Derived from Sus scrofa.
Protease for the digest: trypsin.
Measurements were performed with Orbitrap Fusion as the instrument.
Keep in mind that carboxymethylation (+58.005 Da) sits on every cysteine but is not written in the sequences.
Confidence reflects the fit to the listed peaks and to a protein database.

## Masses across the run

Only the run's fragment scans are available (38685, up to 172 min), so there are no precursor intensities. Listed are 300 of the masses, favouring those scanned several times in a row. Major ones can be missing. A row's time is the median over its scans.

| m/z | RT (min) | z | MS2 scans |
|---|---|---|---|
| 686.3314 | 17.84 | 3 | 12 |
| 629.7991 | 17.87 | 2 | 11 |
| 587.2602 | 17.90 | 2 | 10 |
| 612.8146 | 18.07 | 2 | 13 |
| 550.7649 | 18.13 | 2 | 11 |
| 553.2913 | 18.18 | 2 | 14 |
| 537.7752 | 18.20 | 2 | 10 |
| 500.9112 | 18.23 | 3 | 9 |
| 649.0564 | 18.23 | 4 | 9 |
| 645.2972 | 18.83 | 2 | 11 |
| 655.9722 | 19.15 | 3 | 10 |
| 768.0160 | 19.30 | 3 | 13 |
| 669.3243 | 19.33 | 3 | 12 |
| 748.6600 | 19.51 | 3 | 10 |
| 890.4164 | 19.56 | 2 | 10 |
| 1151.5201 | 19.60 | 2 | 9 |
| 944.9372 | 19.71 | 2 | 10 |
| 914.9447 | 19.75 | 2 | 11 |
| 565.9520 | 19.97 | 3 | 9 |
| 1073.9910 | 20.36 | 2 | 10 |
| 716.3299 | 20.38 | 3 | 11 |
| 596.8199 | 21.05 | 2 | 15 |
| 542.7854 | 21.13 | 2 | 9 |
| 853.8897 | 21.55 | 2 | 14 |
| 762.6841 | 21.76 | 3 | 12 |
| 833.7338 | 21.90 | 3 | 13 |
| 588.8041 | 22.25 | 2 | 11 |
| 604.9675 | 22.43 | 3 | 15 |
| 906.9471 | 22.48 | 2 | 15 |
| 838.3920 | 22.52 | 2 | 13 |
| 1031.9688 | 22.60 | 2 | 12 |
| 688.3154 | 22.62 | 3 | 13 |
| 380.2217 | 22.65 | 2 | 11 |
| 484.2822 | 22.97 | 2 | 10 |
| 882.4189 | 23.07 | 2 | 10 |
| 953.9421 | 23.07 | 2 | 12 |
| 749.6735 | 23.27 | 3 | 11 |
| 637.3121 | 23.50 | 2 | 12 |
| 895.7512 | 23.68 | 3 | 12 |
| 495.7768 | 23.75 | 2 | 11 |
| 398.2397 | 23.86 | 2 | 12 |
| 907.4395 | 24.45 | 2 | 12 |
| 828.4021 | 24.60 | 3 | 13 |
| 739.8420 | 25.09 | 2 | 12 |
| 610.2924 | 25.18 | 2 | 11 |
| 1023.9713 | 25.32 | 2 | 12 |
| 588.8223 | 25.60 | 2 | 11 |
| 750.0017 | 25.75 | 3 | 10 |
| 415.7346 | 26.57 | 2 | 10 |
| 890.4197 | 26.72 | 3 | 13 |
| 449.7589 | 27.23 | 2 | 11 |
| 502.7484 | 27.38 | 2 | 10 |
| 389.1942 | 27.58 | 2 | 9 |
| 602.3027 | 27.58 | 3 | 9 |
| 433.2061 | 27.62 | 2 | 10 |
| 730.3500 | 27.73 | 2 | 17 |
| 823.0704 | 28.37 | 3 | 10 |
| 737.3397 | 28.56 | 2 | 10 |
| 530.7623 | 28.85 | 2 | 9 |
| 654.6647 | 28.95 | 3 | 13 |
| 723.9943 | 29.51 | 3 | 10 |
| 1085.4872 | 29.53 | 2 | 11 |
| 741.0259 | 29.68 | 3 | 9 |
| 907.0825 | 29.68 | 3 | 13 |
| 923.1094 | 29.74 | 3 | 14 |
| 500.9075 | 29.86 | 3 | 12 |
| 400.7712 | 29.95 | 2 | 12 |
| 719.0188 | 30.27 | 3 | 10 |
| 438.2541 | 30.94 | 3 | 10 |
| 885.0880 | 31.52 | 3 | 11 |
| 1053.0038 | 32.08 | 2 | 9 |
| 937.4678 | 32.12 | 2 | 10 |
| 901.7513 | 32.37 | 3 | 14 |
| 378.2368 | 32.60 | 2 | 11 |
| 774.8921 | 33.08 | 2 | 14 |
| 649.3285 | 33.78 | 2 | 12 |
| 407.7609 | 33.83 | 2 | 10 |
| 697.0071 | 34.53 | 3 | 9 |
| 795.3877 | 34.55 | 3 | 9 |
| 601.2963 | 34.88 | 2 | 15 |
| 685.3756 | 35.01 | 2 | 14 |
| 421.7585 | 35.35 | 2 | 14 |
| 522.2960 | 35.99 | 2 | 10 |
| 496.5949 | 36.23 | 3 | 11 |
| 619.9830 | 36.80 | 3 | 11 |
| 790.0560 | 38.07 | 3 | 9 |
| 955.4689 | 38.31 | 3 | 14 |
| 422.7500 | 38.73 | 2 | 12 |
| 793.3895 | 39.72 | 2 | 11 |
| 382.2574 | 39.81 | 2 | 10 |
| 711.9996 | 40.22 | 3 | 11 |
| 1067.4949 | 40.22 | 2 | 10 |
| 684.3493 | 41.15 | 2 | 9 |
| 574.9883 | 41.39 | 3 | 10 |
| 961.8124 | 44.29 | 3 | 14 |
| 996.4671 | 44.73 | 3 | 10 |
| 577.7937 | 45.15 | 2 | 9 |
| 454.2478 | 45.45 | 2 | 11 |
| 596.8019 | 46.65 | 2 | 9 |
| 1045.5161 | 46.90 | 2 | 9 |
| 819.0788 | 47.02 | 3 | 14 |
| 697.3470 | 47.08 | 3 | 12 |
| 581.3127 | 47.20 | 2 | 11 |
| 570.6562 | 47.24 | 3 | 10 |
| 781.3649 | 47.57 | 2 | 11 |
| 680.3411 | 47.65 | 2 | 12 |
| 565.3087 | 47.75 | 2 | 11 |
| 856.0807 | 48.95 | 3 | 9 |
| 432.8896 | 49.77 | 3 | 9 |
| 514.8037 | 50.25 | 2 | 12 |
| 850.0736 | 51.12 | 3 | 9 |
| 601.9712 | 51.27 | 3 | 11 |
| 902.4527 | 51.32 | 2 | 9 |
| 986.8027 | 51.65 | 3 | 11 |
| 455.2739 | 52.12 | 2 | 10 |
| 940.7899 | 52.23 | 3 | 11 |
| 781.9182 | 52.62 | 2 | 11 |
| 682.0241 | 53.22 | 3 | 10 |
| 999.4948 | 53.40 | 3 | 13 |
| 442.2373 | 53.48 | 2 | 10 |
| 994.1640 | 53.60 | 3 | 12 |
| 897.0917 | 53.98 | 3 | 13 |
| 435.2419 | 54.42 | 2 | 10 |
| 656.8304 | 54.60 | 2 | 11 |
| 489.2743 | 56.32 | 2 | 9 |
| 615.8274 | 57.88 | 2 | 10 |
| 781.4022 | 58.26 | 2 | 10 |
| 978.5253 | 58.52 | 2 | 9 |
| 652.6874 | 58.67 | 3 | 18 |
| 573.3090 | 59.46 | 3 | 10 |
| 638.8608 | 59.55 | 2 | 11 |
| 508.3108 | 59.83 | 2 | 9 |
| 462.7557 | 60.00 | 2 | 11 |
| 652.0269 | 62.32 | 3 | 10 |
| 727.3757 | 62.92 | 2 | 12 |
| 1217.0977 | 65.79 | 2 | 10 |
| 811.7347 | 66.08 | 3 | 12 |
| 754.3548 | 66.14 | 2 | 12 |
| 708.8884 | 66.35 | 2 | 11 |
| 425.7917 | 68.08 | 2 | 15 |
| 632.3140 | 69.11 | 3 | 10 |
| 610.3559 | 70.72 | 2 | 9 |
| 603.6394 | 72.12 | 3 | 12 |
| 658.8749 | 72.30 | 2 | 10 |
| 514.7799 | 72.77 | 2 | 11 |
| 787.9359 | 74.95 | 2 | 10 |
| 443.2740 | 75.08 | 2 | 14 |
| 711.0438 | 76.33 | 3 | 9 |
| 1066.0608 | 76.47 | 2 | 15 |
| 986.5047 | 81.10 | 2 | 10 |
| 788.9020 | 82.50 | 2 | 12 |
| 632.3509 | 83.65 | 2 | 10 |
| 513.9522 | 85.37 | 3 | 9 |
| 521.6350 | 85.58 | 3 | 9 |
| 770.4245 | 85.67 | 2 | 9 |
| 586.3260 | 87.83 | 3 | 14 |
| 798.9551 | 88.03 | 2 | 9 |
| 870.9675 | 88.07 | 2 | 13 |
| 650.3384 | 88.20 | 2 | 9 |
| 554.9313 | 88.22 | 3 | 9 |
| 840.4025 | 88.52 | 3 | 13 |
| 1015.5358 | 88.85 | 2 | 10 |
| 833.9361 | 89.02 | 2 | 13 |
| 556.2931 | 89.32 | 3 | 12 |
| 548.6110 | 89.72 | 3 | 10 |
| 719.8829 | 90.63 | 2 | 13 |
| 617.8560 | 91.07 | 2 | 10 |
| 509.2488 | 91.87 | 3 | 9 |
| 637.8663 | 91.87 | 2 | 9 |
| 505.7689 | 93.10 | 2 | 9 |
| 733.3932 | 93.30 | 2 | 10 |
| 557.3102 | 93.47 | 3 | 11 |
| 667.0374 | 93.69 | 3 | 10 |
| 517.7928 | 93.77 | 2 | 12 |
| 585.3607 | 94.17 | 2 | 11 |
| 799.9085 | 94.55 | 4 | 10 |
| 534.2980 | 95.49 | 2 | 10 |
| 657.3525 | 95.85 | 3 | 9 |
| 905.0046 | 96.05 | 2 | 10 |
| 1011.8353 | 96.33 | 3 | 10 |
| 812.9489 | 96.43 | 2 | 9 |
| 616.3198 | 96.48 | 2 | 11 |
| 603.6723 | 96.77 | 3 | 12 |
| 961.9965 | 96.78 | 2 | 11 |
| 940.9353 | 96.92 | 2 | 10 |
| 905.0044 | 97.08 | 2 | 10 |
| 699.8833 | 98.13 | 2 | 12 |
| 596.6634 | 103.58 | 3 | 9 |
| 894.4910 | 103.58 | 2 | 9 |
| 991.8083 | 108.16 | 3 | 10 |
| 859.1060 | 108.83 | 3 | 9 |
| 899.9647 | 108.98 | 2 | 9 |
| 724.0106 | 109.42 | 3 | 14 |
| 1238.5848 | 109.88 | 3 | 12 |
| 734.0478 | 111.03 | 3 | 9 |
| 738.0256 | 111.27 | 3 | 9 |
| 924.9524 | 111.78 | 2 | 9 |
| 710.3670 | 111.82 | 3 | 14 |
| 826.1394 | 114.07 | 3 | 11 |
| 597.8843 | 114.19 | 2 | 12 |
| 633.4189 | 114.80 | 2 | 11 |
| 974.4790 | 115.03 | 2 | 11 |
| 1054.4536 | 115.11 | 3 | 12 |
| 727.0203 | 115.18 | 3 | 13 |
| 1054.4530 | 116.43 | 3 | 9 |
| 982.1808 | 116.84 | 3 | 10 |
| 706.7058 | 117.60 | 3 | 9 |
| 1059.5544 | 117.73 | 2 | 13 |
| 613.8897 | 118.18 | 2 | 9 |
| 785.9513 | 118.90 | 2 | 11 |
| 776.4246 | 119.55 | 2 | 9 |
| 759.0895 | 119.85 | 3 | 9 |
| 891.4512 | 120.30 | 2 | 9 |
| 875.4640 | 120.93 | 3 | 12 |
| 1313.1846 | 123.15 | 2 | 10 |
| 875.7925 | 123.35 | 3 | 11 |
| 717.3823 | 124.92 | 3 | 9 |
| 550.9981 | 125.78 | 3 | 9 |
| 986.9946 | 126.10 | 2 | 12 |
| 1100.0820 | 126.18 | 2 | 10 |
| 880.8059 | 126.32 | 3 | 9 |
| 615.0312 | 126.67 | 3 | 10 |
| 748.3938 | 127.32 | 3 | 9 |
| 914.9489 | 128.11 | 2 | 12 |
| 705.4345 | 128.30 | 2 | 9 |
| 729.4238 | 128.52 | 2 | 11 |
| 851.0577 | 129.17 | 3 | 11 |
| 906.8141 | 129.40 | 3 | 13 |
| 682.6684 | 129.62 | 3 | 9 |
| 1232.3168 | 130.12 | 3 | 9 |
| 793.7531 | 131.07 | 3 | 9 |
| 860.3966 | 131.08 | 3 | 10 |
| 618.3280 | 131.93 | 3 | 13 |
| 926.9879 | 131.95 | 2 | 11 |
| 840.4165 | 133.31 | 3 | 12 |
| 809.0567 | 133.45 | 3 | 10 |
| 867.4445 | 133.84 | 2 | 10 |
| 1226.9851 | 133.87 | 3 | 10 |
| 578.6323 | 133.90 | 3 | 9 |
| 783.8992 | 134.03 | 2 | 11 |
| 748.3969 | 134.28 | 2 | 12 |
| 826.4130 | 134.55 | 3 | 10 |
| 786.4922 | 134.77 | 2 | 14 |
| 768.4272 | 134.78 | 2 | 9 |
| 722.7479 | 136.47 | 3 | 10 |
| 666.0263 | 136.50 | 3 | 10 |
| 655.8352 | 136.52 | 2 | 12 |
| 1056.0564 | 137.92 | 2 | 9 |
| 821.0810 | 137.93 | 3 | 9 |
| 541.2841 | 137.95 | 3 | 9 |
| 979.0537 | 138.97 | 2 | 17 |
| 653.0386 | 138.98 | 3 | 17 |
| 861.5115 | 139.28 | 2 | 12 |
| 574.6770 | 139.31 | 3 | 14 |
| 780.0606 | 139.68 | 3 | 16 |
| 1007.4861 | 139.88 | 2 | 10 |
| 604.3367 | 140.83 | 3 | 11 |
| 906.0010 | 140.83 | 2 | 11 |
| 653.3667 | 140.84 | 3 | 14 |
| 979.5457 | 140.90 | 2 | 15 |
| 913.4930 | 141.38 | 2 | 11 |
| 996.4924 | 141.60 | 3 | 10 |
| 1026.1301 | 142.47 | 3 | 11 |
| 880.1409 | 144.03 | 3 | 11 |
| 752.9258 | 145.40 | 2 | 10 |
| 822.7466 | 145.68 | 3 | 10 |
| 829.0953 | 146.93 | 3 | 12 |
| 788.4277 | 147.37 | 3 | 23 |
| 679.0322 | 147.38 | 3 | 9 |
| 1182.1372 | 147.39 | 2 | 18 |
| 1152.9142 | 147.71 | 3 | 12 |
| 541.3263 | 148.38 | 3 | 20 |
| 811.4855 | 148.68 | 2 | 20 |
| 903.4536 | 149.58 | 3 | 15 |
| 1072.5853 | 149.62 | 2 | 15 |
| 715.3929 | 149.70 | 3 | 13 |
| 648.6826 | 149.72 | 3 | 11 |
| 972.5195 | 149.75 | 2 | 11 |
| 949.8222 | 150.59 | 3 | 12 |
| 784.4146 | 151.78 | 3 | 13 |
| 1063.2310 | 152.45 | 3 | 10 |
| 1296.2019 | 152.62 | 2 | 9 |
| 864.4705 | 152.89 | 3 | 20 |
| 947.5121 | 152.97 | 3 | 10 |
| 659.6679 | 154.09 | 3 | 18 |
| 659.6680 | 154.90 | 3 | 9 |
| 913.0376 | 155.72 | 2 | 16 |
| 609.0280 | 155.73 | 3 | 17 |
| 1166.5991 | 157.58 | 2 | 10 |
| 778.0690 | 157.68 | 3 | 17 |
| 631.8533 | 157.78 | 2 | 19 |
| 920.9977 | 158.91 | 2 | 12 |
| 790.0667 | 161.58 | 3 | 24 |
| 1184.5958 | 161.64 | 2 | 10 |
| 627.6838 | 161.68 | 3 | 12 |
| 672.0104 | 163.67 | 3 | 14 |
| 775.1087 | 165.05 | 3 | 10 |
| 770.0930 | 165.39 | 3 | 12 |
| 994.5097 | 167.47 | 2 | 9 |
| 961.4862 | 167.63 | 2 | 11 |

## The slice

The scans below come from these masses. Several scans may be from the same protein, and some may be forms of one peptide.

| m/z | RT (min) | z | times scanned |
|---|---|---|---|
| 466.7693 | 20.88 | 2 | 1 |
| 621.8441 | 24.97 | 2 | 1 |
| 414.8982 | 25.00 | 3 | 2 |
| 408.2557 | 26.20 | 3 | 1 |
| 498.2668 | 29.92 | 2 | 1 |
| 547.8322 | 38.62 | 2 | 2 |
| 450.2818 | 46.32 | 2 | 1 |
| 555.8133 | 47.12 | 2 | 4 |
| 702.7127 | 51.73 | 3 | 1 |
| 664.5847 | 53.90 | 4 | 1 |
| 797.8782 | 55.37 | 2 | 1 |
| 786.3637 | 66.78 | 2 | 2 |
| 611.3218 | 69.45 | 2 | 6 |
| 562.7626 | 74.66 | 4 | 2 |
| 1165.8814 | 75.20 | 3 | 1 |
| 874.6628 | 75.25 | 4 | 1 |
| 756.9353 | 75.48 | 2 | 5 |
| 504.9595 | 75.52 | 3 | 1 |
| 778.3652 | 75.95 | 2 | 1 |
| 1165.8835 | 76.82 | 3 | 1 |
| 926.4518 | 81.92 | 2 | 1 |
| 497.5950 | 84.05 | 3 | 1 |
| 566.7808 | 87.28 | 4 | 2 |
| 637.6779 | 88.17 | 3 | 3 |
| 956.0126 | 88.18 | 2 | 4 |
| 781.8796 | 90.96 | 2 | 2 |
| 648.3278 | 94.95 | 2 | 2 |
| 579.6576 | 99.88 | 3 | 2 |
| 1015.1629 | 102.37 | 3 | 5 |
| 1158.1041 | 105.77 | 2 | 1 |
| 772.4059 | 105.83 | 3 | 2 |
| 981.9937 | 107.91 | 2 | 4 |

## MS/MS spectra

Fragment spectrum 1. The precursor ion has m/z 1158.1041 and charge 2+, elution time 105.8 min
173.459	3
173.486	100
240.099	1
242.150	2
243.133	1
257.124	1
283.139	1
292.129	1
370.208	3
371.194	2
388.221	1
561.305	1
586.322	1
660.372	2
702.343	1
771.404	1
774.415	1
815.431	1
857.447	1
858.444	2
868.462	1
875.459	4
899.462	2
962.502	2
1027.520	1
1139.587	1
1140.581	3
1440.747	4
Match: VIYQGVNTPGQPVFLEGQQQL
Certainty: 90%
From: Myosin-binding protein C, slow-type (MYBPC1, A0A4X1T308)
Fragment matches: y2-H2O 242.15 | y2-NH3 243.13 | y3-H2O 370.21 | y3-NH3 371.19 | y3 388.22 | b5 561.31 | b6 660.37 | y6 702.34 | b7 774.42 | y7 815.43 | b8-H2O 857.45 | b8-NH3 858.44 | b8 875.46 | y8 962.50 | b11-H2O 1139.59 | b11-NH3 1140.58 | y13 1440.75

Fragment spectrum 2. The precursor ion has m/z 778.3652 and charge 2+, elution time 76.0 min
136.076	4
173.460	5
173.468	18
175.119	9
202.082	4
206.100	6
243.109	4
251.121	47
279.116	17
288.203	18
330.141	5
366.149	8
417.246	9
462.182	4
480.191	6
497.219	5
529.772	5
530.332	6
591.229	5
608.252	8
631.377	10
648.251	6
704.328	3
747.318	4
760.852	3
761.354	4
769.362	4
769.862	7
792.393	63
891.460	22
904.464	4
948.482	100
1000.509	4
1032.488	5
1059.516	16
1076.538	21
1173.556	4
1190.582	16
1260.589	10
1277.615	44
Match: MFSNQGVCTLEIR
Certainty: 99%
From: Myosin-binding protein C, slow-type (MYBPC1, A0A4X1T308)
Fragment matches: y1 175.12 | internal-SN 202.08 | internal-NQ 243.11 | a2 251.12 | b2 279.12 | y2 288.20 | internal-SNQ 330.14 | b3 366.15 | y3 417.25 | b4-H2O 462.18 | b4 480.19 | y9-H2O++ 529.77 | y4 530.33 | b5-NH3 591.23 | b5 608.25 | y5 631.38 | b6-NH3 648.25 | y12-NH3++ 704.33 | b7-NH3 747.32 | prec-H2O++ 769.36 | prec-H2O++ M+1 769.86 | y6 792.39 | y7 891.46 | y8 948.48 | y9-NH3 1059.52 | y9 1076.54 | y10-NH3 1173.56 | y10 1190.58 | y11-NH3 1260.59 | y11 1277.62

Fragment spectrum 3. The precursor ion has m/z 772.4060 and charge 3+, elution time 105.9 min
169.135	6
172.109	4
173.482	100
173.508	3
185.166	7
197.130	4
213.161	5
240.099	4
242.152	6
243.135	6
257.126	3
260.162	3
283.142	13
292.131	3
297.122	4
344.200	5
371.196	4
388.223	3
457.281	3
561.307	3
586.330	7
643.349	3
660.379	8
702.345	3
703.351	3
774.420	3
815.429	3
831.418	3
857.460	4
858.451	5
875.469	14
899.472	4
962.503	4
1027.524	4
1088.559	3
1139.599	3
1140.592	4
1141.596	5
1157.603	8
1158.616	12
The same neutral mass as scan 1, in a different charge state and at about the same time. Shared peaks include that scan's b5, b6, b7, b8, y3, y6, y7 and y8.
Match: VIYQGVNTPGQPVFLEGQQQL
Certainty: 99%
From: Myosin-binding protein C, slow-type (MYBPC1, A0A4X1T308)
Fragment matches: a2 185.17 | b2 213.16 | y2-H2O 242.15 | y2-NH3 243.14 | y2 260.16 | internal-PGQ 283.14 | internal-PVF 344.20 | y3-NH3 371.20 | y3 388.22 | internal-PVFL 457.28 | b5 561.31 | internal-PVFLE 586.33 | b6-NH3 643.35 | b6 660.38 | y6 702.35 | b7 774.42 | y7 815.43 | b8-H2O 857.46 | b8-NH3 858.45 | b8 875.47 | y8 962.50 | b11-H2O 1139.60 | y10-NH3 1141.60 | b11 1157.60 | y10 1158.62

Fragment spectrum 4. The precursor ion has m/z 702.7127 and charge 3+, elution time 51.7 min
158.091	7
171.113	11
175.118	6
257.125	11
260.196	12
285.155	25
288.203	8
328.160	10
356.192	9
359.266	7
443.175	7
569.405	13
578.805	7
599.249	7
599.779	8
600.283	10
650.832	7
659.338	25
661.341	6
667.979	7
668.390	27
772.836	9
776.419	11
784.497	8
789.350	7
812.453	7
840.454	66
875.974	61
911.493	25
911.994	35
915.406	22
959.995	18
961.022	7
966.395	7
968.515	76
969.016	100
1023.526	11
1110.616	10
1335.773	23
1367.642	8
Match: AVNAAGASEPKYYSQPILVK
Certainty: 98%
From: Myosin-binding protein C, slow-type (MYBPC1, A0A4X1T308)
Fragment matches: b2 171.11 | internal-NAA 257.13 | b3 285.16 | b4 356.19 | y3 359.27 | y5 569.41 | y11++ 668.39 | y13++ 776.42 | y7 784.50 | y15++ 840.45 | y16++ 875.97 | y17++ 911.49 | y17++ M+1 911.99 | y18-NH3++ 960.00 | y18++ 968.52 | y18++ M+1 969.02 | y9 1110.62 | y11 1335.77

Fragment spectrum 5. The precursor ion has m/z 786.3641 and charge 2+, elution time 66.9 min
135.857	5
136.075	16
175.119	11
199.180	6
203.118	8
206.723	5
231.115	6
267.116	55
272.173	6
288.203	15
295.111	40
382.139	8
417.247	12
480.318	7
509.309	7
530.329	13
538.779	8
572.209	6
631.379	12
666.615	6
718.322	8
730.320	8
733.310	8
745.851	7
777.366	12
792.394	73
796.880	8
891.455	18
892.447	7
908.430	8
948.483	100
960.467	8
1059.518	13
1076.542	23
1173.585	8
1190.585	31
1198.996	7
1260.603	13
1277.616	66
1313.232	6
Relative to scan 2, this peptide measures about 16.00 Da heavier. Shared peaks include that scan's y4, y5, y6, y7, y8, y9, y10 and y11. Moved by the same mass: that scan's b2 to 295.11, b3 to 382.14.
Match: M[Oxidation]FSNQGVCTLEIR
Certainty: 99%
From: Myosin-binding protein C, slow-type (MYBPC1, A0A4X1T308)
Fragment matches: y1 175.12 | b2-CH4SO 231.12 | a2 267.12 | y2 288.20 | b2 295.11 | b3 382.14 | y3 417.25 | y4 530.33 | y9++ 538.78 | y5 631.38 | prec-H2O++ 777.37 | y6 792.39 | y7 891.46 | y8 948.48 | y9-NH3 1059.52 | y9 1076.54 | y10 1190.59 | y11 1277.62

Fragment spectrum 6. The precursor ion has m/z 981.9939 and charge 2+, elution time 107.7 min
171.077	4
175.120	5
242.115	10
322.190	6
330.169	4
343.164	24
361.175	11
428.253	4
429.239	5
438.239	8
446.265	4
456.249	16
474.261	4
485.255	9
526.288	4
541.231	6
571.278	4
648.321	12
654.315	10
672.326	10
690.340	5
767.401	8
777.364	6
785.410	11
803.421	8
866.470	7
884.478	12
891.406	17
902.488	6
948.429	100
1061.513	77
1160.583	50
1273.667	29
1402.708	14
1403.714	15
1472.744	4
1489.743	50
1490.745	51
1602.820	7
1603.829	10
Match: TSATISELVIGNEYYFR
Certainty: 99%
From: Myosin-binding protein C, slow-type (MYBPC1, A0A4X1T308)
Fragment matches: b2-H2O 171.08 | y1 175.12 | b3-H2O 242.12 | y2 322.19 | internal-ISE 330.17 | b4-H2O 343.16 | b4 361.18 | internal-SELV 429.24 | a5 446.27 | b5-H2O 456.25 | b5 474.26 | y3 485.26 | y4 648.32 | b7-H2O 672.33 | b7 690.34 | y5 777.36 | b8-H2O 785.41 | b8 803.42 | b9-H2O 884.48 | y6 891.41 | b9 902.49 | y7 948.43 | y8 1061.51 | y9 1160.58 | y10 1273.67 | y11 1402.71 | y11 M+1 1403.71 | y12 1489.74 | y12 M+1 1490.75 | y13 1602.82 | y13 M+1 1603.83

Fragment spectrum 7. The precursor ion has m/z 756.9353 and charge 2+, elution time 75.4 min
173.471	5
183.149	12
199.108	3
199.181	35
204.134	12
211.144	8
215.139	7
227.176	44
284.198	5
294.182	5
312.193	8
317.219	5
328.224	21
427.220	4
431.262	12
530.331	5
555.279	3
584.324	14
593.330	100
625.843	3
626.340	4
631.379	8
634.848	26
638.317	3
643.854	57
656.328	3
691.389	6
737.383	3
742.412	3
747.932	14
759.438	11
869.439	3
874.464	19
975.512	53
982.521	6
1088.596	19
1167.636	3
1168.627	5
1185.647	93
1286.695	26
Match: ILTPLTDQTVNLGK
Certainty: 99%
From: Myosin-binding protein C, slow-type (MYBPC1, A0A4X1T308)
Fragment matches: internal-PL-CO 183.15 | internal-TP 199.11 | a2 199.18 | y2 204.13 | internal-PL 211.14 | internal-LT 215.14 | b2 227.18 | internal-LTP-H2O 294.18 | internal-LTP 312.19 | y3 317.22 | b3 328.22 | internal-PLTD 427.22 | y4 431.26 | y5 530.33 | internal-PLTDQ 555.28 | y11-H2O++ 584.32 | y11++ 593.33 | y6 631.38 | y12-H2O++ 634.85 | y12++ 643.85 | internal-PLTDQT 656.33 | y13-H2O++ 691.39 | y7-NH3 742.41 | prec-H2O++ 747.93 | y7 759.44 | y8 874.46 | y9 975.51 | y10 1088.60 | y11-H2O 1167.64 | y11-NH3 1168.63 | y11 1185.65 | y12 1286.70

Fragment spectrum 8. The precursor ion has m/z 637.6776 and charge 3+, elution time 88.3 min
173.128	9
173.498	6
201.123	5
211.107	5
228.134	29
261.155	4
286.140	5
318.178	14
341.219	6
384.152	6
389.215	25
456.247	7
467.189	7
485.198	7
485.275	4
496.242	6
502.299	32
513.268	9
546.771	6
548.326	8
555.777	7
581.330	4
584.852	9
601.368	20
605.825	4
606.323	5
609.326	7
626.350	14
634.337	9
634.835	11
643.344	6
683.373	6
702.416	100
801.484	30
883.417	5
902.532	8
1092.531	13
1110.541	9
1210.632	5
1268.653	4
Match: INLDGLGPDNTVTVIAGNK
Certainty: 99%
From: Myosin-binding protein C, slow-type (MYBPC1, A0A4X1T308)
Fragment matches: internal-TV-CO 173.13 | internal-TV 201.12 | b2-NH3 211.11 | b2 228.13 | y2 261.16 | internal-LDG 286.14 | y3 318.18 | b3 341.22 | internal-GPDN 384.15 | y4 389.22 | b4 456.25 | y5-NH3 485.28 | b5-NH3 496.24 | y5 502.30 | b5 513.27 | y6 601.37 | y12-H2O++ 605.83 | y12-NH3++ 606.32 | b6-NH3 609.33 | b6 626.35 | y13-H2O++ 634.34 | y13-NH3++ 634.84 | y13++ 643.34 | b7 683.37 | y7 702.42 | y8 801.48 | y9 902.53 | b11-H2O 1092.53 | b11 1110.54 | y13-NH3 1268.65

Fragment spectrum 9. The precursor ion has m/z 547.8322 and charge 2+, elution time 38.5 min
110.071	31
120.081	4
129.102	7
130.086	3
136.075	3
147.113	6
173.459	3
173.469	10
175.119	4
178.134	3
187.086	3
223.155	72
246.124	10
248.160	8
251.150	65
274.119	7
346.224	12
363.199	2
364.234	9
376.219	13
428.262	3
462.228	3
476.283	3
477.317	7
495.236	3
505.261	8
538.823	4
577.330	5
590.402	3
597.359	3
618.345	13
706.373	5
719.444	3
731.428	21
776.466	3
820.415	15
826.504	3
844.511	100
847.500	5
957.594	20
Match: HILIIEGATK
Certainty: 99%
From: Myosin-binding protein C, slow-type (MYBPC1, A0A4X1T308)
Fragment matches: immonium H 110.07 | y1-H2O 129.10 | y1-NH3 130.09 | y1 147.11 | a2 223.16 | y2 248.16 | b2 251.15 | b3-H2O 346.22 | b3 364.23 | y4 376.22 | b4 477.32 | y5 505.26 | prec-H2O++ 538.82 | b5 590.40 | y6 618.35 | b6 719.44 | y7 731.43 | b7 776.47 | y8-H2O 826.50 | y8 844.51 | b8 847.50 | y9 957.59
Further peaks fit a co-eluting peptide: SWNETLSTR, 2+, precursor 547.27. Ions: y1 175.12 | b2 274.12 | y3 363.20 | y4 476.28 | y5 577.33 | y6 706.37 | y7 820.42

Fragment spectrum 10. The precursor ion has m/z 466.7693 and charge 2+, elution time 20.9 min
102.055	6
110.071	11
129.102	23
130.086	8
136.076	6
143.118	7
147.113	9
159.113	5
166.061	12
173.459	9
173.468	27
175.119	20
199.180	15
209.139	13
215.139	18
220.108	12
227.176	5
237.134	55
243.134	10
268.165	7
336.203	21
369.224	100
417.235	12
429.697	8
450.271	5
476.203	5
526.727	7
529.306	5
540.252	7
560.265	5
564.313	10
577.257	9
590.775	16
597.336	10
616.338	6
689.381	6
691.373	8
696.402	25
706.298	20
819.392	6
Match: VHVIDPPR
Certainty: 99%
From: Myosin-binding protein C, slow-type (MYBPC1, A0A4X1T308)
Fragment matches: immonium H 110.07 | y1 175.12 | a2 209.14 | b2 237.13 | b3 336.20 | y3 369.22 | y7++ 417.24 | b5 564.31 | y5 597.34 | y6 696.40

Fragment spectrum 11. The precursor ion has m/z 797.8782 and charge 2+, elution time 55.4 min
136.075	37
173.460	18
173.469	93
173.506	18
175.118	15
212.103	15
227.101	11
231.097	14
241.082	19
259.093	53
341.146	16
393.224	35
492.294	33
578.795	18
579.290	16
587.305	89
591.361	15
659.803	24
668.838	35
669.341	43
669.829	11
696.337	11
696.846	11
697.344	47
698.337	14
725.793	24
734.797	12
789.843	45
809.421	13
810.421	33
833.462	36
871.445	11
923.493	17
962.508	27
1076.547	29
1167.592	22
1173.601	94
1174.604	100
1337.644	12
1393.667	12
Match: EEYPNENQVVFAR
Certainty: 99%
From: Endoplasmic reticulum resident protein 44 (A0A8D1ZJX5)
Fragment matches: immonium Y 136.08 | y1 175.12 | internal-PN 212.10 | a2 231.10 | b2-H2O 241.08 | b2 259.09 | internal-PNE 341.15 | y3 393.22 | y4 492.29 | y10-NH3++ 578.80 | y10++ 587.31 | y5 591.36 | y11++ 668.84 | y11++ M+1 669.34 | y7 833.46 | y8 962.51 | y9 1076.55 | y10 1173.60 | y10 M+1 1174.60

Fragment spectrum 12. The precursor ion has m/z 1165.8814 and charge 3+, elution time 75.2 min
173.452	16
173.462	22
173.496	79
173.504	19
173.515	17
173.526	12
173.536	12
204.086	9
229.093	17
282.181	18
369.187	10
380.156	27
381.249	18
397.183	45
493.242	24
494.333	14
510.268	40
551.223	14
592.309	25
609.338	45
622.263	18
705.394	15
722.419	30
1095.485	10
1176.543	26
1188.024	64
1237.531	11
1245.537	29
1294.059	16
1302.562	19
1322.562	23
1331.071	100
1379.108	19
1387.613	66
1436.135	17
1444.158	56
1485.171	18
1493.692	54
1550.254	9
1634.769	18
Match: NNPAIVIIGNN[Deamidated]GQIQYDHQNDGANQALASCQR
Certainty: 90%
From: Lectin, mannose binding 1 (LMAN1, F1SMS8)
Fragment matches: b2 229.09 | internal-PAI 282.18 | a4 369.19 | b4-NH3 380.16 | internal-PAIV 381.25 | b4 397.18 | b5-NH3 493.24 | internal-PAIVI 494.33 | b5 510.27 | y4 551.22 | b6-NH3 592.31 | b6 609.34 | y5 622.26 | b7-NH3 705.39 | b7 722.42 | y19++ 1095.49 | y11 1176.54 | y21++ 1188.02 | y22++ 1245.54 | y23++ 1302.56 | y24-NH3++ 1322.56 | y24++ 1331.07 | y25-NH3++ 1379.11 | y25++ 1387.61 | y26++ 1444.16 | y27-NH3++ 1485.17 | y27++ 1493.69

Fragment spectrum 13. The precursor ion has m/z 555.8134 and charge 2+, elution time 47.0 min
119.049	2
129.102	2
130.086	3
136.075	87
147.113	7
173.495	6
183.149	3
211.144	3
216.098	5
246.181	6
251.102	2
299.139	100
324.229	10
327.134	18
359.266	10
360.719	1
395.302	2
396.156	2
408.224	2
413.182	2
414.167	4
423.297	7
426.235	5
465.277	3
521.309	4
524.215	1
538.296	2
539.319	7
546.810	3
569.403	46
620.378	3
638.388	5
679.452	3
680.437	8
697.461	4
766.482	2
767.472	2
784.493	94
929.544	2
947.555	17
Against scan 4, the neutral mass is about 995.50 Da lighter. Shared peaks include scan 4's y3, y5 and y7.
Match: YYSQPILVK
Certainty: 99%
From: Myosin-binding protein C, slow-type (MYBPC1, A0A4X1T308)
Fragment matches: y1-H2O 129.10 | y1-NH3 130.09 | immonium Y 136.08 | y1 147.11 | internal-PI-CO 183.15 | internal-PI 211.14 | internal-SQ 216.10 | y2 246.18 | internal-YS 251.10 | a2 299.14 | internal-PIL 324.23 | b2 327.13 | y3 359.27 | b3-H2O 396.16 | b3 414.17 | internal-PILV 423.30 | internal-SQPI 426.24 | y8-H2O++ 465.28 | b4-H2O 524.22 | prec-H2O++ 546.81 | y5 569.40 | y6-NH3 680.44 | y6 697.46 | y7-H2O 766.48 | y7-NH3 767.47 | y7 784.49 | y8-H2O 929.54 | y8 947.56

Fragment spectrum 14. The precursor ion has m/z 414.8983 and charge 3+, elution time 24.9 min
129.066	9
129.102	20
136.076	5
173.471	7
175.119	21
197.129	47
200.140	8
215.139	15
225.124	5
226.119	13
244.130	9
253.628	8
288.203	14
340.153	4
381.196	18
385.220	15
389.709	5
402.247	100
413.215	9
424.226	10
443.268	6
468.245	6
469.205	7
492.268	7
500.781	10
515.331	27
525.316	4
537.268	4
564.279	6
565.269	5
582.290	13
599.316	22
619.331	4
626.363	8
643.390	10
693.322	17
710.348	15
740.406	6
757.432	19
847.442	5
Match: EIDKNQINIR
Certainty: 99%
From: Myosin-binding protein C, slow-type (MYBPC1, A0A4X1T308)
Fragment matches: y1 175.12 | a2 215.14 | b2-H2O 225.12 | internal-DK 244.13 | y2 288.20 | b3-H2O 340.15 | y3-NH3 385.22 | y3 402.25 | y7++ 443.27 | b4-H2O 468.25 | y8-NH3++ 492.27 | y8++ 500.78 | y4 515.33 | b5-H2O 582.29 | y5-NH3 626.36 | y5 643.39 | b6-H2O 710.35 | y6-NH3 740.41 | y6 757.43

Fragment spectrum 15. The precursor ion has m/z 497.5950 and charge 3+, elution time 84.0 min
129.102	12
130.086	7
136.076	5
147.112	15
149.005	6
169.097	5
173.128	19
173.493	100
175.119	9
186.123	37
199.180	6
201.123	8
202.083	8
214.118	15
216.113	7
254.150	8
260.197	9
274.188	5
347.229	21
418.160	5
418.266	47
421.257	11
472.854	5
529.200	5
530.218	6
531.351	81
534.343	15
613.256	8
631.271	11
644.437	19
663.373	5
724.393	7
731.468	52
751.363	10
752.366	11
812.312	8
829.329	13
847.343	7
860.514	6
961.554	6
Match: NVNSDTESILASLK
Certainty: 99%
From: Trifunctional enzyme subunit alpha, mitochondrial (HADHA, Q29554)
Fragment matches: y1-H2O 129.10 | y1-NH3 130.09 | y1 147.11 | a2 186.12 | y4-NH3++ 201.12 | internal-NS 202.08 | b2 214.12 | y2 260.20 | y3 347.23 | internal-NSDT 418.16 | y4 418.27 | b5 530.22 | y5 531.35 | b6-H2O 613.26 | b6 631.27 | y6 644.44 | y7 731.47 | b8-H2O 829.33 | b8 847.34 | y8 860.51 | y9 961.55

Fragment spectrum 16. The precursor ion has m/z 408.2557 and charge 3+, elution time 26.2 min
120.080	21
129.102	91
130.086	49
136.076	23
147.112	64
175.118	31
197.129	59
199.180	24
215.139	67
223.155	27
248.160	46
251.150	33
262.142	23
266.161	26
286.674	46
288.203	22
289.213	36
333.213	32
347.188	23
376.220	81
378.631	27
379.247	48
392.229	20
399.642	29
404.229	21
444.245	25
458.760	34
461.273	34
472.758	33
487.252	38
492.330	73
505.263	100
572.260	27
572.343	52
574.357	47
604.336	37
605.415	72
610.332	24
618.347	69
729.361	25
Compared with scan 9, this peptide measures about 128.10 Da heavier. Recurring here: that scan's y1, y2, y4, y5 and y6. Moved by the same mass: that scan's b2 to 379.25 (b3 here), b3 to 492.33 (b4 here), b4 to 605.42 (b5 here).
Match: KHILIIEGATK
Certainty: 99%
From: Myosin-binding protein C, slow-type (MYBPC1, A0A4X1T308)
Fragment matches: y1-H2O 129.10 | y1-NH3 130.09 | y1 147.11 | y2 248.16 | b2 266.16 | y4 376.22 | b3 379.25 | y5-H2O 487.25 | b4 492.33 | y5 505.26 | b5 605.42 | y6 618.35

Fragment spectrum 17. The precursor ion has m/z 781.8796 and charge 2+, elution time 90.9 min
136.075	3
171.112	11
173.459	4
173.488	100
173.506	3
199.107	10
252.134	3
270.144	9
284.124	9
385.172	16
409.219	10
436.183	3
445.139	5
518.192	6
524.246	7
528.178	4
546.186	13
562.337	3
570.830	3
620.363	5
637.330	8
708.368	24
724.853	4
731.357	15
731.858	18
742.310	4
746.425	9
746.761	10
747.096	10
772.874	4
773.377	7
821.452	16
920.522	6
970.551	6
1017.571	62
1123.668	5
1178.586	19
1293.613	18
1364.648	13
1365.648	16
Match: TPADCPVIAIDSFR
Certainty: 99%
From: Endoplasmic reticulum resident protein 44 (A0A8D1ZJX5)
Fragment matches: a2 171.11 | b2 199.11 | b3-H2O 252.13 | b3 270.14 | internal-PAD 284.12 | b4 385.17 | y3 409.22 | internal-PADC 445.14 | a5 518.19 | y4 524.25 | b5-H2O 528.18 | b5 546.19 | y5 637.33 | y6 708.37 | y13++ 731.36 | y13++ M+1 731.86 | b7 742.31 | prec-H2O++ 772.87 | prec-H2O++ M+1 773.38 | y7 821.45 | y8 920.52 | y9 1017.57 | y10 1178.59 | y11 1293.61 | y12 1364.65 | y12 M+1 1365.65

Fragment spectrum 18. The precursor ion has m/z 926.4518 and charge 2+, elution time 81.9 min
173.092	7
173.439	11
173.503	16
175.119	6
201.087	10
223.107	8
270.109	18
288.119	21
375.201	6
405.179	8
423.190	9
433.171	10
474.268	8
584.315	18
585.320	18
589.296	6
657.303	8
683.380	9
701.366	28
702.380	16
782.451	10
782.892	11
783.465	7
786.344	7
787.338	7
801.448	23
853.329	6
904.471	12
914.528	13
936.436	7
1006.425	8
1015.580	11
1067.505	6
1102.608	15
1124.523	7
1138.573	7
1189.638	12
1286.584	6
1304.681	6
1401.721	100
Match: AESYPDSSTLVIDVAER
Certainty: 99%
From: Myosin-binding protein C, slow-type (MYBPC1, A0A4X1T308)
Fragment matches: a2 173.09 | y1 175.12 | b2 201.09 | b3-H2O 270.11 | b3 288.12 | y3 375.20 | b4-H2O 433.17 | y4 474.27 | y5 589.30 | y13++ 701.37 | y6 702.38 | y14++ 782.89 | y7 801.45 | y8 914.53 | y9 1015.58 | y10 1102.61 | y11 1189.64 | y12 1304.68 | y13 1401.72

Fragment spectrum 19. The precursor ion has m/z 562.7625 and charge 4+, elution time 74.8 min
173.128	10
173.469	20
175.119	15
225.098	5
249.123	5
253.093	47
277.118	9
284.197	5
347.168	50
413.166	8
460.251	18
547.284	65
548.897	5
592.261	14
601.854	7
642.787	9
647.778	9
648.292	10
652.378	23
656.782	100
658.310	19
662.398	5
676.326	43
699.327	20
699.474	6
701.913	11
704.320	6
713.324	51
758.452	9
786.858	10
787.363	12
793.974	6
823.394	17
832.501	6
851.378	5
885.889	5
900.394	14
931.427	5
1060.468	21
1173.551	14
Match: DHPDLQGHPADEIFESIGDR
Certainty: 99%
From: Lectin, mannose binding 1 (LMAN1, F1SMS8)
Fragment matches: y1 175.12 | a2 225.10 | internal-FE-CO 249.12 | b2 253.09 | internal-FE 277.12 | y3 347.17 | internal-PADE 413.17 | y4 460.25 | y5 547.28 | b11++ 592.26 | b12-H2O++ 647.78 | b12++ 656.78 | y6-H2O 658.31 | y6 676.33 | b13-H2O++ 704.32 | b13++ 713.32 | b14++ 786.86 | b14++ M+1 787.36 | y7 823.39 | b15++ 851.38 | b16-H2O++ 885.89 | b8 900.39

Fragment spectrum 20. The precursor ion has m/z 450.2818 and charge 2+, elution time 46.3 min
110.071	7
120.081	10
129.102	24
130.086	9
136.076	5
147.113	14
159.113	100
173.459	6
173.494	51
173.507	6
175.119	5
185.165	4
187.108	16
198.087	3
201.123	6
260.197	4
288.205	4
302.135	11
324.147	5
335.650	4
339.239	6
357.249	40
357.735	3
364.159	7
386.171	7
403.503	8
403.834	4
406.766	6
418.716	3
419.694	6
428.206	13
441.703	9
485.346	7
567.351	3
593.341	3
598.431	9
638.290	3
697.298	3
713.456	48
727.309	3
Match: SVDLKPLK
Certainty: 99%
From: Myosin-binding protein C, slow-type (MYBPC1, A0A4X1T308)
Fragment matches: y1-H2O 129.10 | y1-NH3 130.09 | y1 147.11 | a2 159.11 | b2 187.11 | y2 260.20 | b3 302.14 | y3-H2O 339.24 | y3 357.25 | y7++ 406.77 | y4 485.35 | y5 598.43 | y6 713.46

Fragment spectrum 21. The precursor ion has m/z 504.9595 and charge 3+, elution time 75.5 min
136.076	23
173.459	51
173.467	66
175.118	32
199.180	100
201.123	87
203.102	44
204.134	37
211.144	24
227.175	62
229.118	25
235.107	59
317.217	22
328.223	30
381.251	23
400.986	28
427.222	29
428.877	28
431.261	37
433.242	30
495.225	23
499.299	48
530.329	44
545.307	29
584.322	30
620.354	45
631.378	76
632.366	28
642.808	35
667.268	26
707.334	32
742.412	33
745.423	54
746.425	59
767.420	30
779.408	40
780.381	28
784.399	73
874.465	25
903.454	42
Same neutral mass as scan 7, at another charge and at about the same time. The peaks in common include that scan's b2, b3, y2, y3, y4, y5, y6 and y8.
Match: ILTPLTDQTVNLGK
Certainty: 99%
From: Myosin-binding protein C, slow-type (MYBPC1, A0A4X1T308)
Fragment matches: a2 199.18 | y2 204.13 | b2 227.18 | y3 317.22 | b3 328.22 | y4 431.26 | y5 530.33 | y11-H2O++ 584.32 | y6 631.38 | y7-NH3 742.41 | y8 874.47

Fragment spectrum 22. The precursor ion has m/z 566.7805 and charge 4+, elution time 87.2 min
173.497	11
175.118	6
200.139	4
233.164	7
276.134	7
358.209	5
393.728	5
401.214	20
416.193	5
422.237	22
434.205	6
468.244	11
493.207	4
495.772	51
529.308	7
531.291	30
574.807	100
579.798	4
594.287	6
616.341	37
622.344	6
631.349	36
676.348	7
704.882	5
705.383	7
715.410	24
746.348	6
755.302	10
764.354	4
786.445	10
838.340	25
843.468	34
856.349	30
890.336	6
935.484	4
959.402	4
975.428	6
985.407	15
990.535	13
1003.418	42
Match: ILHDDCTFLSAFGAVSKPER
Certainty: 99%
From: Endoplasmic reticulum resident protein 44 (A0A8D1ZJX5)
Fragment matches: y1 175.12 | internal-AFG 276.13 | y6++ 358.21 | y7++ 393.73 | y3 401.21 | y8++ 422.24 | b8-H2O++ 493.21 | y9++ 495.77 | y4 529.31 | y10++ 531.29 | y11++ 574.81 | b5 594.29 | y5 616.34 | y12-H2O++ 622.34 | y12++ 631.35 | y13++ 704.88 | y13++ M+1 705.38 | y6 715.41 | b6 755.30 | y7 786.45 | b7-H2O 838.34 | y8 843.47 | b7 856.35 | a8 975.43 | b8-H2O 985.41 | y9 990.54 | b8 1003.42

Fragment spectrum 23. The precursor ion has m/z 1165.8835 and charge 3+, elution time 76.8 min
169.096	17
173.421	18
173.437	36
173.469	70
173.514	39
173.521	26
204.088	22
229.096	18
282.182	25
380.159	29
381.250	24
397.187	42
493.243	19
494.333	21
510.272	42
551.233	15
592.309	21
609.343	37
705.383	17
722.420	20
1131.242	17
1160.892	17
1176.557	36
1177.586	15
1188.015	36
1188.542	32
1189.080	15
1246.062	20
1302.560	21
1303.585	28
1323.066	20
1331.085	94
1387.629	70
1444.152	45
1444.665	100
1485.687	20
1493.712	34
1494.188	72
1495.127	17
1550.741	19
Match: NNPAIVIIGNN[Deamidated]GQIQYDHQNDGANQALASCQR
Certainty: 35%
Runners-up: NNPAIVIIGNNGQIQYDHQN[Deamidated]DGANQALASCQR [25%]; NNPAIVIIGN[Deamidated]NGQIQYDHQNDGANQALASCQR [5%]; NNPAIVIIGNNGQIQYDHQ[Deamidated]NDGANQALASCQR [5%]
The fragments leave the site open.
From: Lectin, mannose binding 1 (LMAN1, F1SMS8), if the peptide is right
Fragment matches under the best match: b2 229.10 | internal-PAI 282.18 | b4-NH3 380.16 | b4 397.19 | b5-NH3 493.24 | b5 510.27 | y4 551.23 | b6-NH3 592.31 | b6 609.34 | b7 722.42 | y11 1176.56 | b22++ 1189.08 | y23++ 1302.56 | y24++ 1331.09 | y25++ 1387.63 | y26++ 1444.15 | y26++ M+1 1444.67 | y27++ 1493.71

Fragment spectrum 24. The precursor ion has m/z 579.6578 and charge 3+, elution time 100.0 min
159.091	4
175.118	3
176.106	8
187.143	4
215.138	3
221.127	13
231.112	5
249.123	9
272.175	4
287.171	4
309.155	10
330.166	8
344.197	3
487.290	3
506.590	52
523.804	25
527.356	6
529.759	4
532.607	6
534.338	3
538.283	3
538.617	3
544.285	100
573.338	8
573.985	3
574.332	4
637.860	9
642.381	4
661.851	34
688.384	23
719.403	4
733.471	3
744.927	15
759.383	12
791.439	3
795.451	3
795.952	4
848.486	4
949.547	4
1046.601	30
Match: FTITDLPTDAKIFVR
Certainty: 99%
From: Myosin-binding protein C, slow-type (MYBPC1, A0A4X1T308)
Fragment matches: y1 175.12 | a2 221.13 | b2-H2O 231.11 | b2 249.12 | internal-ITD 330.17 | b3-H2O 344.20 | y9++ 523.80 | y4 534.34 | prec-NH3+++ 573.99 | y11++ 637.86 | y12++ 688.38 | y6 733.47 | y13++ 744.93 | y14++ 795.45 | y14++ M+1 795.95 | y8 949.55 | y9 1046.60

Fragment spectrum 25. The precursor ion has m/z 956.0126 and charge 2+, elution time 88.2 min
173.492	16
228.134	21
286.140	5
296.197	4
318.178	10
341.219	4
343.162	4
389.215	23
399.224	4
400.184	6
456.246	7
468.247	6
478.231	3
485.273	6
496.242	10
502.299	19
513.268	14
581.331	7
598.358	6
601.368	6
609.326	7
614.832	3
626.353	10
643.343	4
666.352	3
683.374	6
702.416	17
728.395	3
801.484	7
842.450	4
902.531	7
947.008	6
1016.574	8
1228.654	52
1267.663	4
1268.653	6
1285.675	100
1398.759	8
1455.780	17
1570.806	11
The same neutral mass as scan 8, at another charge and at about the same time. Recurring here: scan 8's y3, y4, y5, y6, y7, y8, y9 and y13++.
Match: INLDGLGPDNTVTVIAGNK
Certainty: 99%
From: Myosin-binding protein C, slow-type (MYBPC1, A0A4X1T308)
Fragment matches: b2 228.13 | internal-LDG 286.14 | y3 318.18 | b3 341.22 | internal-NLD 343.16 | y4 389.22 | internal-LDGL 399.22 | internal-NLDG 400.18 | b4 456.25 | y5-NH3 485.27 | b5-NH3 496.24 | y5 502.30 | b5 513.27 | a6 598.36 | y6 601.37 | b6-NH3 609.33 | y12++ 614.83 | b6 626.35 | y13++ 643.34 | b7-NH3 666.35 | b7 683.37 | y7 702.42 | y15++ 728.40 | y8 801.48 | y17++ 842.45 | y9 902.53 | prec-H2O++ 947.01 | y10 1016.57 | y12 1228.65 | y13-H2O 1267.66 | y13-NH3 1268.65 | y13 1285.68 | y14 1398.76 | y15 1455.78 | y16 1570.81

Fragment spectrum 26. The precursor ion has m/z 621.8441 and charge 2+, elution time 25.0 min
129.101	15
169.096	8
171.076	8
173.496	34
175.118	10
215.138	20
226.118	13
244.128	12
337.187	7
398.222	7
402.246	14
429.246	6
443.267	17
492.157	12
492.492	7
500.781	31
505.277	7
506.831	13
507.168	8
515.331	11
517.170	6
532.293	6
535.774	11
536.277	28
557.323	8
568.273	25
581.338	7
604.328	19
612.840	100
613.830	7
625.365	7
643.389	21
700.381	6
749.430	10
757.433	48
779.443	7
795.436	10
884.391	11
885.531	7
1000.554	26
The same neutral mass as scan 14, in a different charge state and at about the same time. The peaks in common include that scan's y1, y3, y4, y5, y6, y7++ and y8++.
Match: EIDKNQINIR
Certainty: 99%
From: Myosin-binding protein C, slow-type (MYBPC1, A0A4X1T308)
Fragment matches: y1 175.12 | a2 215.14 | internal-DK 244.13 | y3 402.25 | y7++ 443.27 | y8++ 500.78 | y4 515.33 | y9++ 557.32 | prec-H2O++ 612.84 | y5 643.39 | y6 757.43 | y7 885.53 | y8 1000.55

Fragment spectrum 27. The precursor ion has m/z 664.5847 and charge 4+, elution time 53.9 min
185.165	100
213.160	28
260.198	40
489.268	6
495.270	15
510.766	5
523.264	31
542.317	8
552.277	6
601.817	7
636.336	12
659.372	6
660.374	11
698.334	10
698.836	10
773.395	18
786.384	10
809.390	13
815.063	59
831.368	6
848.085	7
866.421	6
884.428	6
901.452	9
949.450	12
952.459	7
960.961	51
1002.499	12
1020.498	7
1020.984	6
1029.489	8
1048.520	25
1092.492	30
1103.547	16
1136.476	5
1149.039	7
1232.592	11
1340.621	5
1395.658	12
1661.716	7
Match: LVSGIQHPGSAGGVYETTQHFNDIK
Certainty: 99%
From: Lectin, mannose binding 1 (LMAN1, F1SMS8)
Fragment matches: a2 185.17 | b2 213.16 | y2 260.20 | y4 489.27 | y9++ 552.28 | y5 636.34 | y11++ 698.33 | y11++ M+1 698.84 | y6 773.40 | y23+++ 815.06 | y24+++ 848.09 | y7-NH3 884.43 | y7 901.45 | y18++ 960.96 | y8 1002.50 | y19-NH3++ 1020.98 | y19++ 1029.49 | y9 1103.55 | y10 1232.59 | y11 1395.66

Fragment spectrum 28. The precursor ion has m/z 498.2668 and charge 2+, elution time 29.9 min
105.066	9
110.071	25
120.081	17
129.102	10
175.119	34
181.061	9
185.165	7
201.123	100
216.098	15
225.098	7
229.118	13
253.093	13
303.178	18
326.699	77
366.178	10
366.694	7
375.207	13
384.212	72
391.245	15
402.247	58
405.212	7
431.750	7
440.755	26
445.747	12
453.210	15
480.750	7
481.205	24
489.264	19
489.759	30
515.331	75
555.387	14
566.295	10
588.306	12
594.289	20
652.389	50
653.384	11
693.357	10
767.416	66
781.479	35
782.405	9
Match: DIDHLVQR
Certainty: 99%
From: Lectin, mannose binding 1 (LMAN1, F1SMS8)
Fragment matches: immonium H 110.07 | y1 175.12 | a2 201.12 | internal-DH-CO 225.10 | b2 229.12 | internal-DH 253.09 | y2 303.18 | y5++ 326.70 | internal-IDH 366.18 | y6-H2O++ 375.21 | y6++ 384.21 | y3 402.25 | y7-H2O++ 431.75 | y7++ 440.76 | a4 453.21 | b4 481.21 | prec-H2O++ 489.26 | prec-NH3++ 489.76 | y4 515.33 | a5 566.30 | b5 594.29 | y5 652.39 | b6 693.36 | y6 767.42

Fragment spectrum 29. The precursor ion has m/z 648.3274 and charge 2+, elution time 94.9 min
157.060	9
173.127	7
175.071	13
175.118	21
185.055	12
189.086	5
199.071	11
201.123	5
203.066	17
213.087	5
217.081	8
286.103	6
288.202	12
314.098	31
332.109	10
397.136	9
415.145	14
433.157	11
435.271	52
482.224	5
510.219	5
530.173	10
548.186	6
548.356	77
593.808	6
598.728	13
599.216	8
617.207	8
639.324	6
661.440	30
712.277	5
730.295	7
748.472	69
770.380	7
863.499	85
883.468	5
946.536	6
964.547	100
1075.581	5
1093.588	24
Match: N[Deamidated]SETDSIIFIR
Certainty: 99%
From: Myosin-binding protein C, slow-type (MYBPC1, A0A4X1T308)
Fragment matches: internal-SI-CO 173.13 | a2 175.07 | y1 175.12 | b2-H2O 185.06 | internal-SE-CO 189.09 | internal-SE-H2O 199.07 | internal-SI 201.12 | b2 203.07 | internal-SE 217.08 | y2 288.20 | b3-H2O 314.10 | b3 332.11 | b4-H2O 415.15 | b4 433.16 | y3 435.27 | b5-H2O 530.17 | b5 548.19 | y4 548.36 | b6-H2O 617.21 | prec-H2O++ 639.32 | y5 661.44 | b7-H2O 730.30 | y6 748.47 | y7 863.50 | y8-H2O 946.54 | y8 964.55 | y9-H2O 1075.58 | y9 1093.59

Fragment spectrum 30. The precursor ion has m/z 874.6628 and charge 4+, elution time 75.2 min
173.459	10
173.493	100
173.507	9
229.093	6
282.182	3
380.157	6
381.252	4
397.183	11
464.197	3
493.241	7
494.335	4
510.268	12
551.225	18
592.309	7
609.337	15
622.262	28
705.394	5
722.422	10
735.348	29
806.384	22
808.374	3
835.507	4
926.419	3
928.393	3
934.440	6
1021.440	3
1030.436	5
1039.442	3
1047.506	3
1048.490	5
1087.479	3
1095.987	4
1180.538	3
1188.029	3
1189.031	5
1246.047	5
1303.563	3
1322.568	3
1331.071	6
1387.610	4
Match: NNPAIVIIGNN[Deamidated]GQIQYDHQNDGANQALASCQR
Certainty: 40%
Runners-up: NNPAIVIIGNNGQIQYDHQN[Deamidated]DGANQALASCQR [25%]; NNPAIVIIGN[Deamidated]NGQIQYDHQNDGANQALASCQR [5%]; NNPAIVIIGNNGQIQYDHQ[Deamidated]NDGANQALASCQR [5%]
From: Lectin, mannose binding 1 (LMAN1, F1SMS8), if the peptide is right
Fragment matches under the best match: b2 229.09 | internal-PAI 282.18 | b4-NH3 380.16 | internal-PAIV 381.25 | b4 397.18 | y3 464.20 | b5-NH3 493.24 | internal-PAIVI 494.34 | b5 510.27 | y4 551.23 | b6-NH3 592.31 | b6 609.34 | y5 622.26 | b7-NH3 705.39 | b7 722.42 | y6 735.35 | y7 806.38 | b8 835.51 | y8 934.44 | y18-NH3++ 1030.44 | y9 1048.49 | y21++ 1188.03 | y24-NH3++ 1322.57 | y24++ 1331.07 | y25++ 1387.61

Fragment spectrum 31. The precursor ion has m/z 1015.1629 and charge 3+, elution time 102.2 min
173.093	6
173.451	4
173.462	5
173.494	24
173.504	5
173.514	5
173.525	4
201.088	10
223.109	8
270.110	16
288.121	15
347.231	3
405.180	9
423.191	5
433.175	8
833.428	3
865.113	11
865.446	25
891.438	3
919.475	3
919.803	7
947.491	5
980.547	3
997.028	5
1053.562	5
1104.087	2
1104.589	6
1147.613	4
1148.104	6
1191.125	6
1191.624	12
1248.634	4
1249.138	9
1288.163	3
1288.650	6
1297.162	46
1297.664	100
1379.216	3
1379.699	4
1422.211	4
Against scan 18, this peptide measures about 1191.58 Da heavier. The peaks in common include scan 18's b2 and b3. Moved by the same mass, divided by the ion's charge: scan 18's y13++ to 1297.16 (y24++ here).
Match: AESYPDSSTLVIDVAERDDSGVYNISLK
Certainty: 90%
From: Myosin-binding protein C, slow-type (MYBPC1, A0A4X1T308)
Fragment matches: a2 173.09 | b2 201.09 | b3-H2O 270.11 | b3 288.12 | y3 347.23 | b4-H2O 433.18 | y15++ 833.43 | y17++ 947.49 | y9 980.55 | y18++ 997.03 | y19++ 1053.56 | y20++ 1104.09 | y20++ M+1 1104.59 | y21++ 1147.61 | y22++ 1191.13 | y22++ M+1 1191.62 | y23++ 1248.63 | y23++ M+1 1249.14 | y24-H2O++ 1288.16 | y24-NH3++ 1288.65 | y24++ 1297.16 | y24++ M+1 1297.66 | y26++ 1422.21

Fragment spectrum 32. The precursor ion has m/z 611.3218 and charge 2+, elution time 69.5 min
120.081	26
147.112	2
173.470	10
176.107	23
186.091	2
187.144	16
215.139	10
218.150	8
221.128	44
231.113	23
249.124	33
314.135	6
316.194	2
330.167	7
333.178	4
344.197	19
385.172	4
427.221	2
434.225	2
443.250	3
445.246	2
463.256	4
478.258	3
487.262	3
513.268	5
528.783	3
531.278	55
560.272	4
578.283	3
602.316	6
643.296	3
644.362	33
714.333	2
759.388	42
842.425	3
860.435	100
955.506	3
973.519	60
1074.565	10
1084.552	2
Relative to scan 24, the neutral mass is about 515.32 Da lighter. Recurring here: scan 24's b2. Shifted by that mass, divided by the ion's charge: that scan's y6 to 218.15 (y2 here), y8 to 434.23 (y4 here), y9 to 531.28 (y5 here), y13++ to 487.26 (y9++ here).
Match: FTITDLPTDAK
Certainty: 99%
From: Myosin-binding protein C, slow-type (MYBPC1, A0A4X1T308)
Fragment matches: immonium F 120.08 | y1 147.11 | internal-TI-CO 187.14 | internal-TI 215.14 | y2 218.15 | a2 221.13 | b2-H2O 231.11 | b2 249.12 | internal-PTD 314.14 | internal-ITD 330.17 | y3 333.18 | b3-H2O 344.20 | internal-PTDA 385.17 | internal-TDLP 427.22 | y4 434.23 | internal-ITDL 443.25 | b4-H2O 445.25 | b4 463.26 | y9-H2O++ 478.26 | y9++ 487.26 | y5-H2O 513.27 | y10-H2O++ 528.78 | y5 531.28 | b5-H2O 560.27 | b5 578.28 | prec-H2O++ 602.32 | y6 644.36 | y7 759.39 | y8-H2O 842.43 | y8 860.44 | y9-H2O 955.51 | y9 973.52 | y10 1074.57

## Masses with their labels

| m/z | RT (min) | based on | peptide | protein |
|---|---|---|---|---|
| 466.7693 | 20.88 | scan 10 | VHVIDPPR | MYBPC1 |
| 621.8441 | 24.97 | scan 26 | EIDKNQINIR | MYBPC1 |
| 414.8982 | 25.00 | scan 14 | EIDKNQINIR | MYBPC1 |
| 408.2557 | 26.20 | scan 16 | KHILIIEGATK | MYBPC1 |
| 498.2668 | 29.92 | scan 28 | DIDHLVQR | LMAN1 |
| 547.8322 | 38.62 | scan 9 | HILIIEGATK | MYBPC1 |
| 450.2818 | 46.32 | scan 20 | SVDLKPLK | MYBPC1 |
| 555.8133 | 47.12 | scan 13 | YYSQPILVK | MYBPC1 |
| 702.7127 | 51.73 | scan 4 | AVNAAGASEPKYYSQPILVK | MYBPC1 |
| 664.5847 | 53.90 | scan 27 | LVSGIQHPGSAGGVYETTQHFNDIK | LMAN1 |
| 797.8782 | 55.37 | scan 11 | EEYPNENQVVFAR | Endoplasmic reticulum resident protein 44 (A0A8D1ZJX5) |
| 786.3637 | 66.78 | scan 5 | M[Oxidation]FSNQGVCTLEIR | MYBPC1 |
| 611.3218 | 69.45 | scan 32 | FTITDLPTDAK | MYBPC1 |
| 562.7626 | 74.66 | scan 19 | DHPDLQGHPADEIFESIGDR | LMAN1 |
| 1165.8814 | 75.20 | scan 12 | NNPAIVIIGNN[Deamidated]GQIQYDHQNDGANQALASCQR | LMAN1 |
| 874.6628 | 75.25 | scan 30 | NNPAIVIIGNN[Deamidated]GQIQYDHQNDGANQALASCQR (only a guess) | LMAN1, if the peptide is right |
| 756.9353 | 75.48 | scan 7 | ILTPLTDQTVNLGK | MYBPC1 |
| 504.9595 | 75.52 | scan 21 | ILTPLTDQTVNLGK | MYBPC1 |
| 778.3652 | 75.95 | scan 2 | MFSNQGVCTLEIR | MYBPC1 |
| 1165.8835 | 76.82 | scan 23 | NNPAIVIIGNN[Deamidated]GQIQYDHQNDGANQALASCQR (only a guess) | LMAN1, if the peptide is right |
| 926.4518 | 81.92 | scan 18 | AESYPDSSTLVIDVAER | MYBPC1 |
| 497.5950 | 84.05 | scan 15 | NVNSDTESILASLK | HADHA |
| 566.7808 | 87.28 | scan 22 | ILHDDCTFLSAFGAVSKPER | Endoplasmic reticulum resident protein 44 (A0A8D1ZJX5) |
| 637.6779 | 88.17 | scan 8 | INLDGLGPDNTVTVIAGNK | MYBPC1 |
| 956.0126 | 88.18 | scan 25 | INLDGLGPDNTVTVIAGNK | MYBPC1 |
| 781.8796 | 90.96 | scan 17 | TPADCPVIAIDSFR | Endoplasmic reticulum resident protein 44 (A0A8D1ZJX5) |
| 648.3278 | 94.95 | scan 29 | N[Deamidated]SETDSIIFIR | MYBPC1 |
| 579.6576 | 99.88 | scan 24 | FTITDLPTDAKIFVR | MYBPC1 |
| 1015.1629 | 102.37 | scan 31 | AESYPDSSTLVIDVAERDDSGVYNISLK | MYBPC1 |
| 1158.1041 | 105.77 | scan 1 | VIYQGVNTPGQPVFLEGQQQL | MYBPC1 |
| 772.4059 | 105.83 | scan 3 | VIYQGVNTPGQPVFLEGQQQL | MYBPC1 |
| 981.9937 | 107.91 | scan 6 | TSATISELVIGNEYYFR | MYBPC1 |

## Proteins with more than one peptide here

- Scans 1, 2, 3, 4, 5, 6, 7, 8, 9, 10, 13, 14, 16, 18, 20, 21, 24, 25, 26, 29, 31 and 32: 17 peptides of Myosin-binding protein C, slow-type (MYBPC1, A0A4X1T308). These scans cover residues 472-482, 502-523, 591-617, 650-677, 870-884, 887-906, 954-974, 1063-1079, 1170-1182 and 1213-1233 of its 1233 residues.
- Scans 11, 17 and 22: 3 peptides of Endoplasmic reticulum resident protein 44 (A0A8D1ZJX5). These scans cover residues 55-67, 162-181 and 292-305 of its 384 residues.
- Scans 12, 19, 27 and 28: 4 peptides of Lectin, mannose binding 1 (LMAN1, F1SMS8). These scans cover residues 169-200, 318-337, 424-448 and 457-464 of its 518 residues. Scans 23 and 30 may belong here too.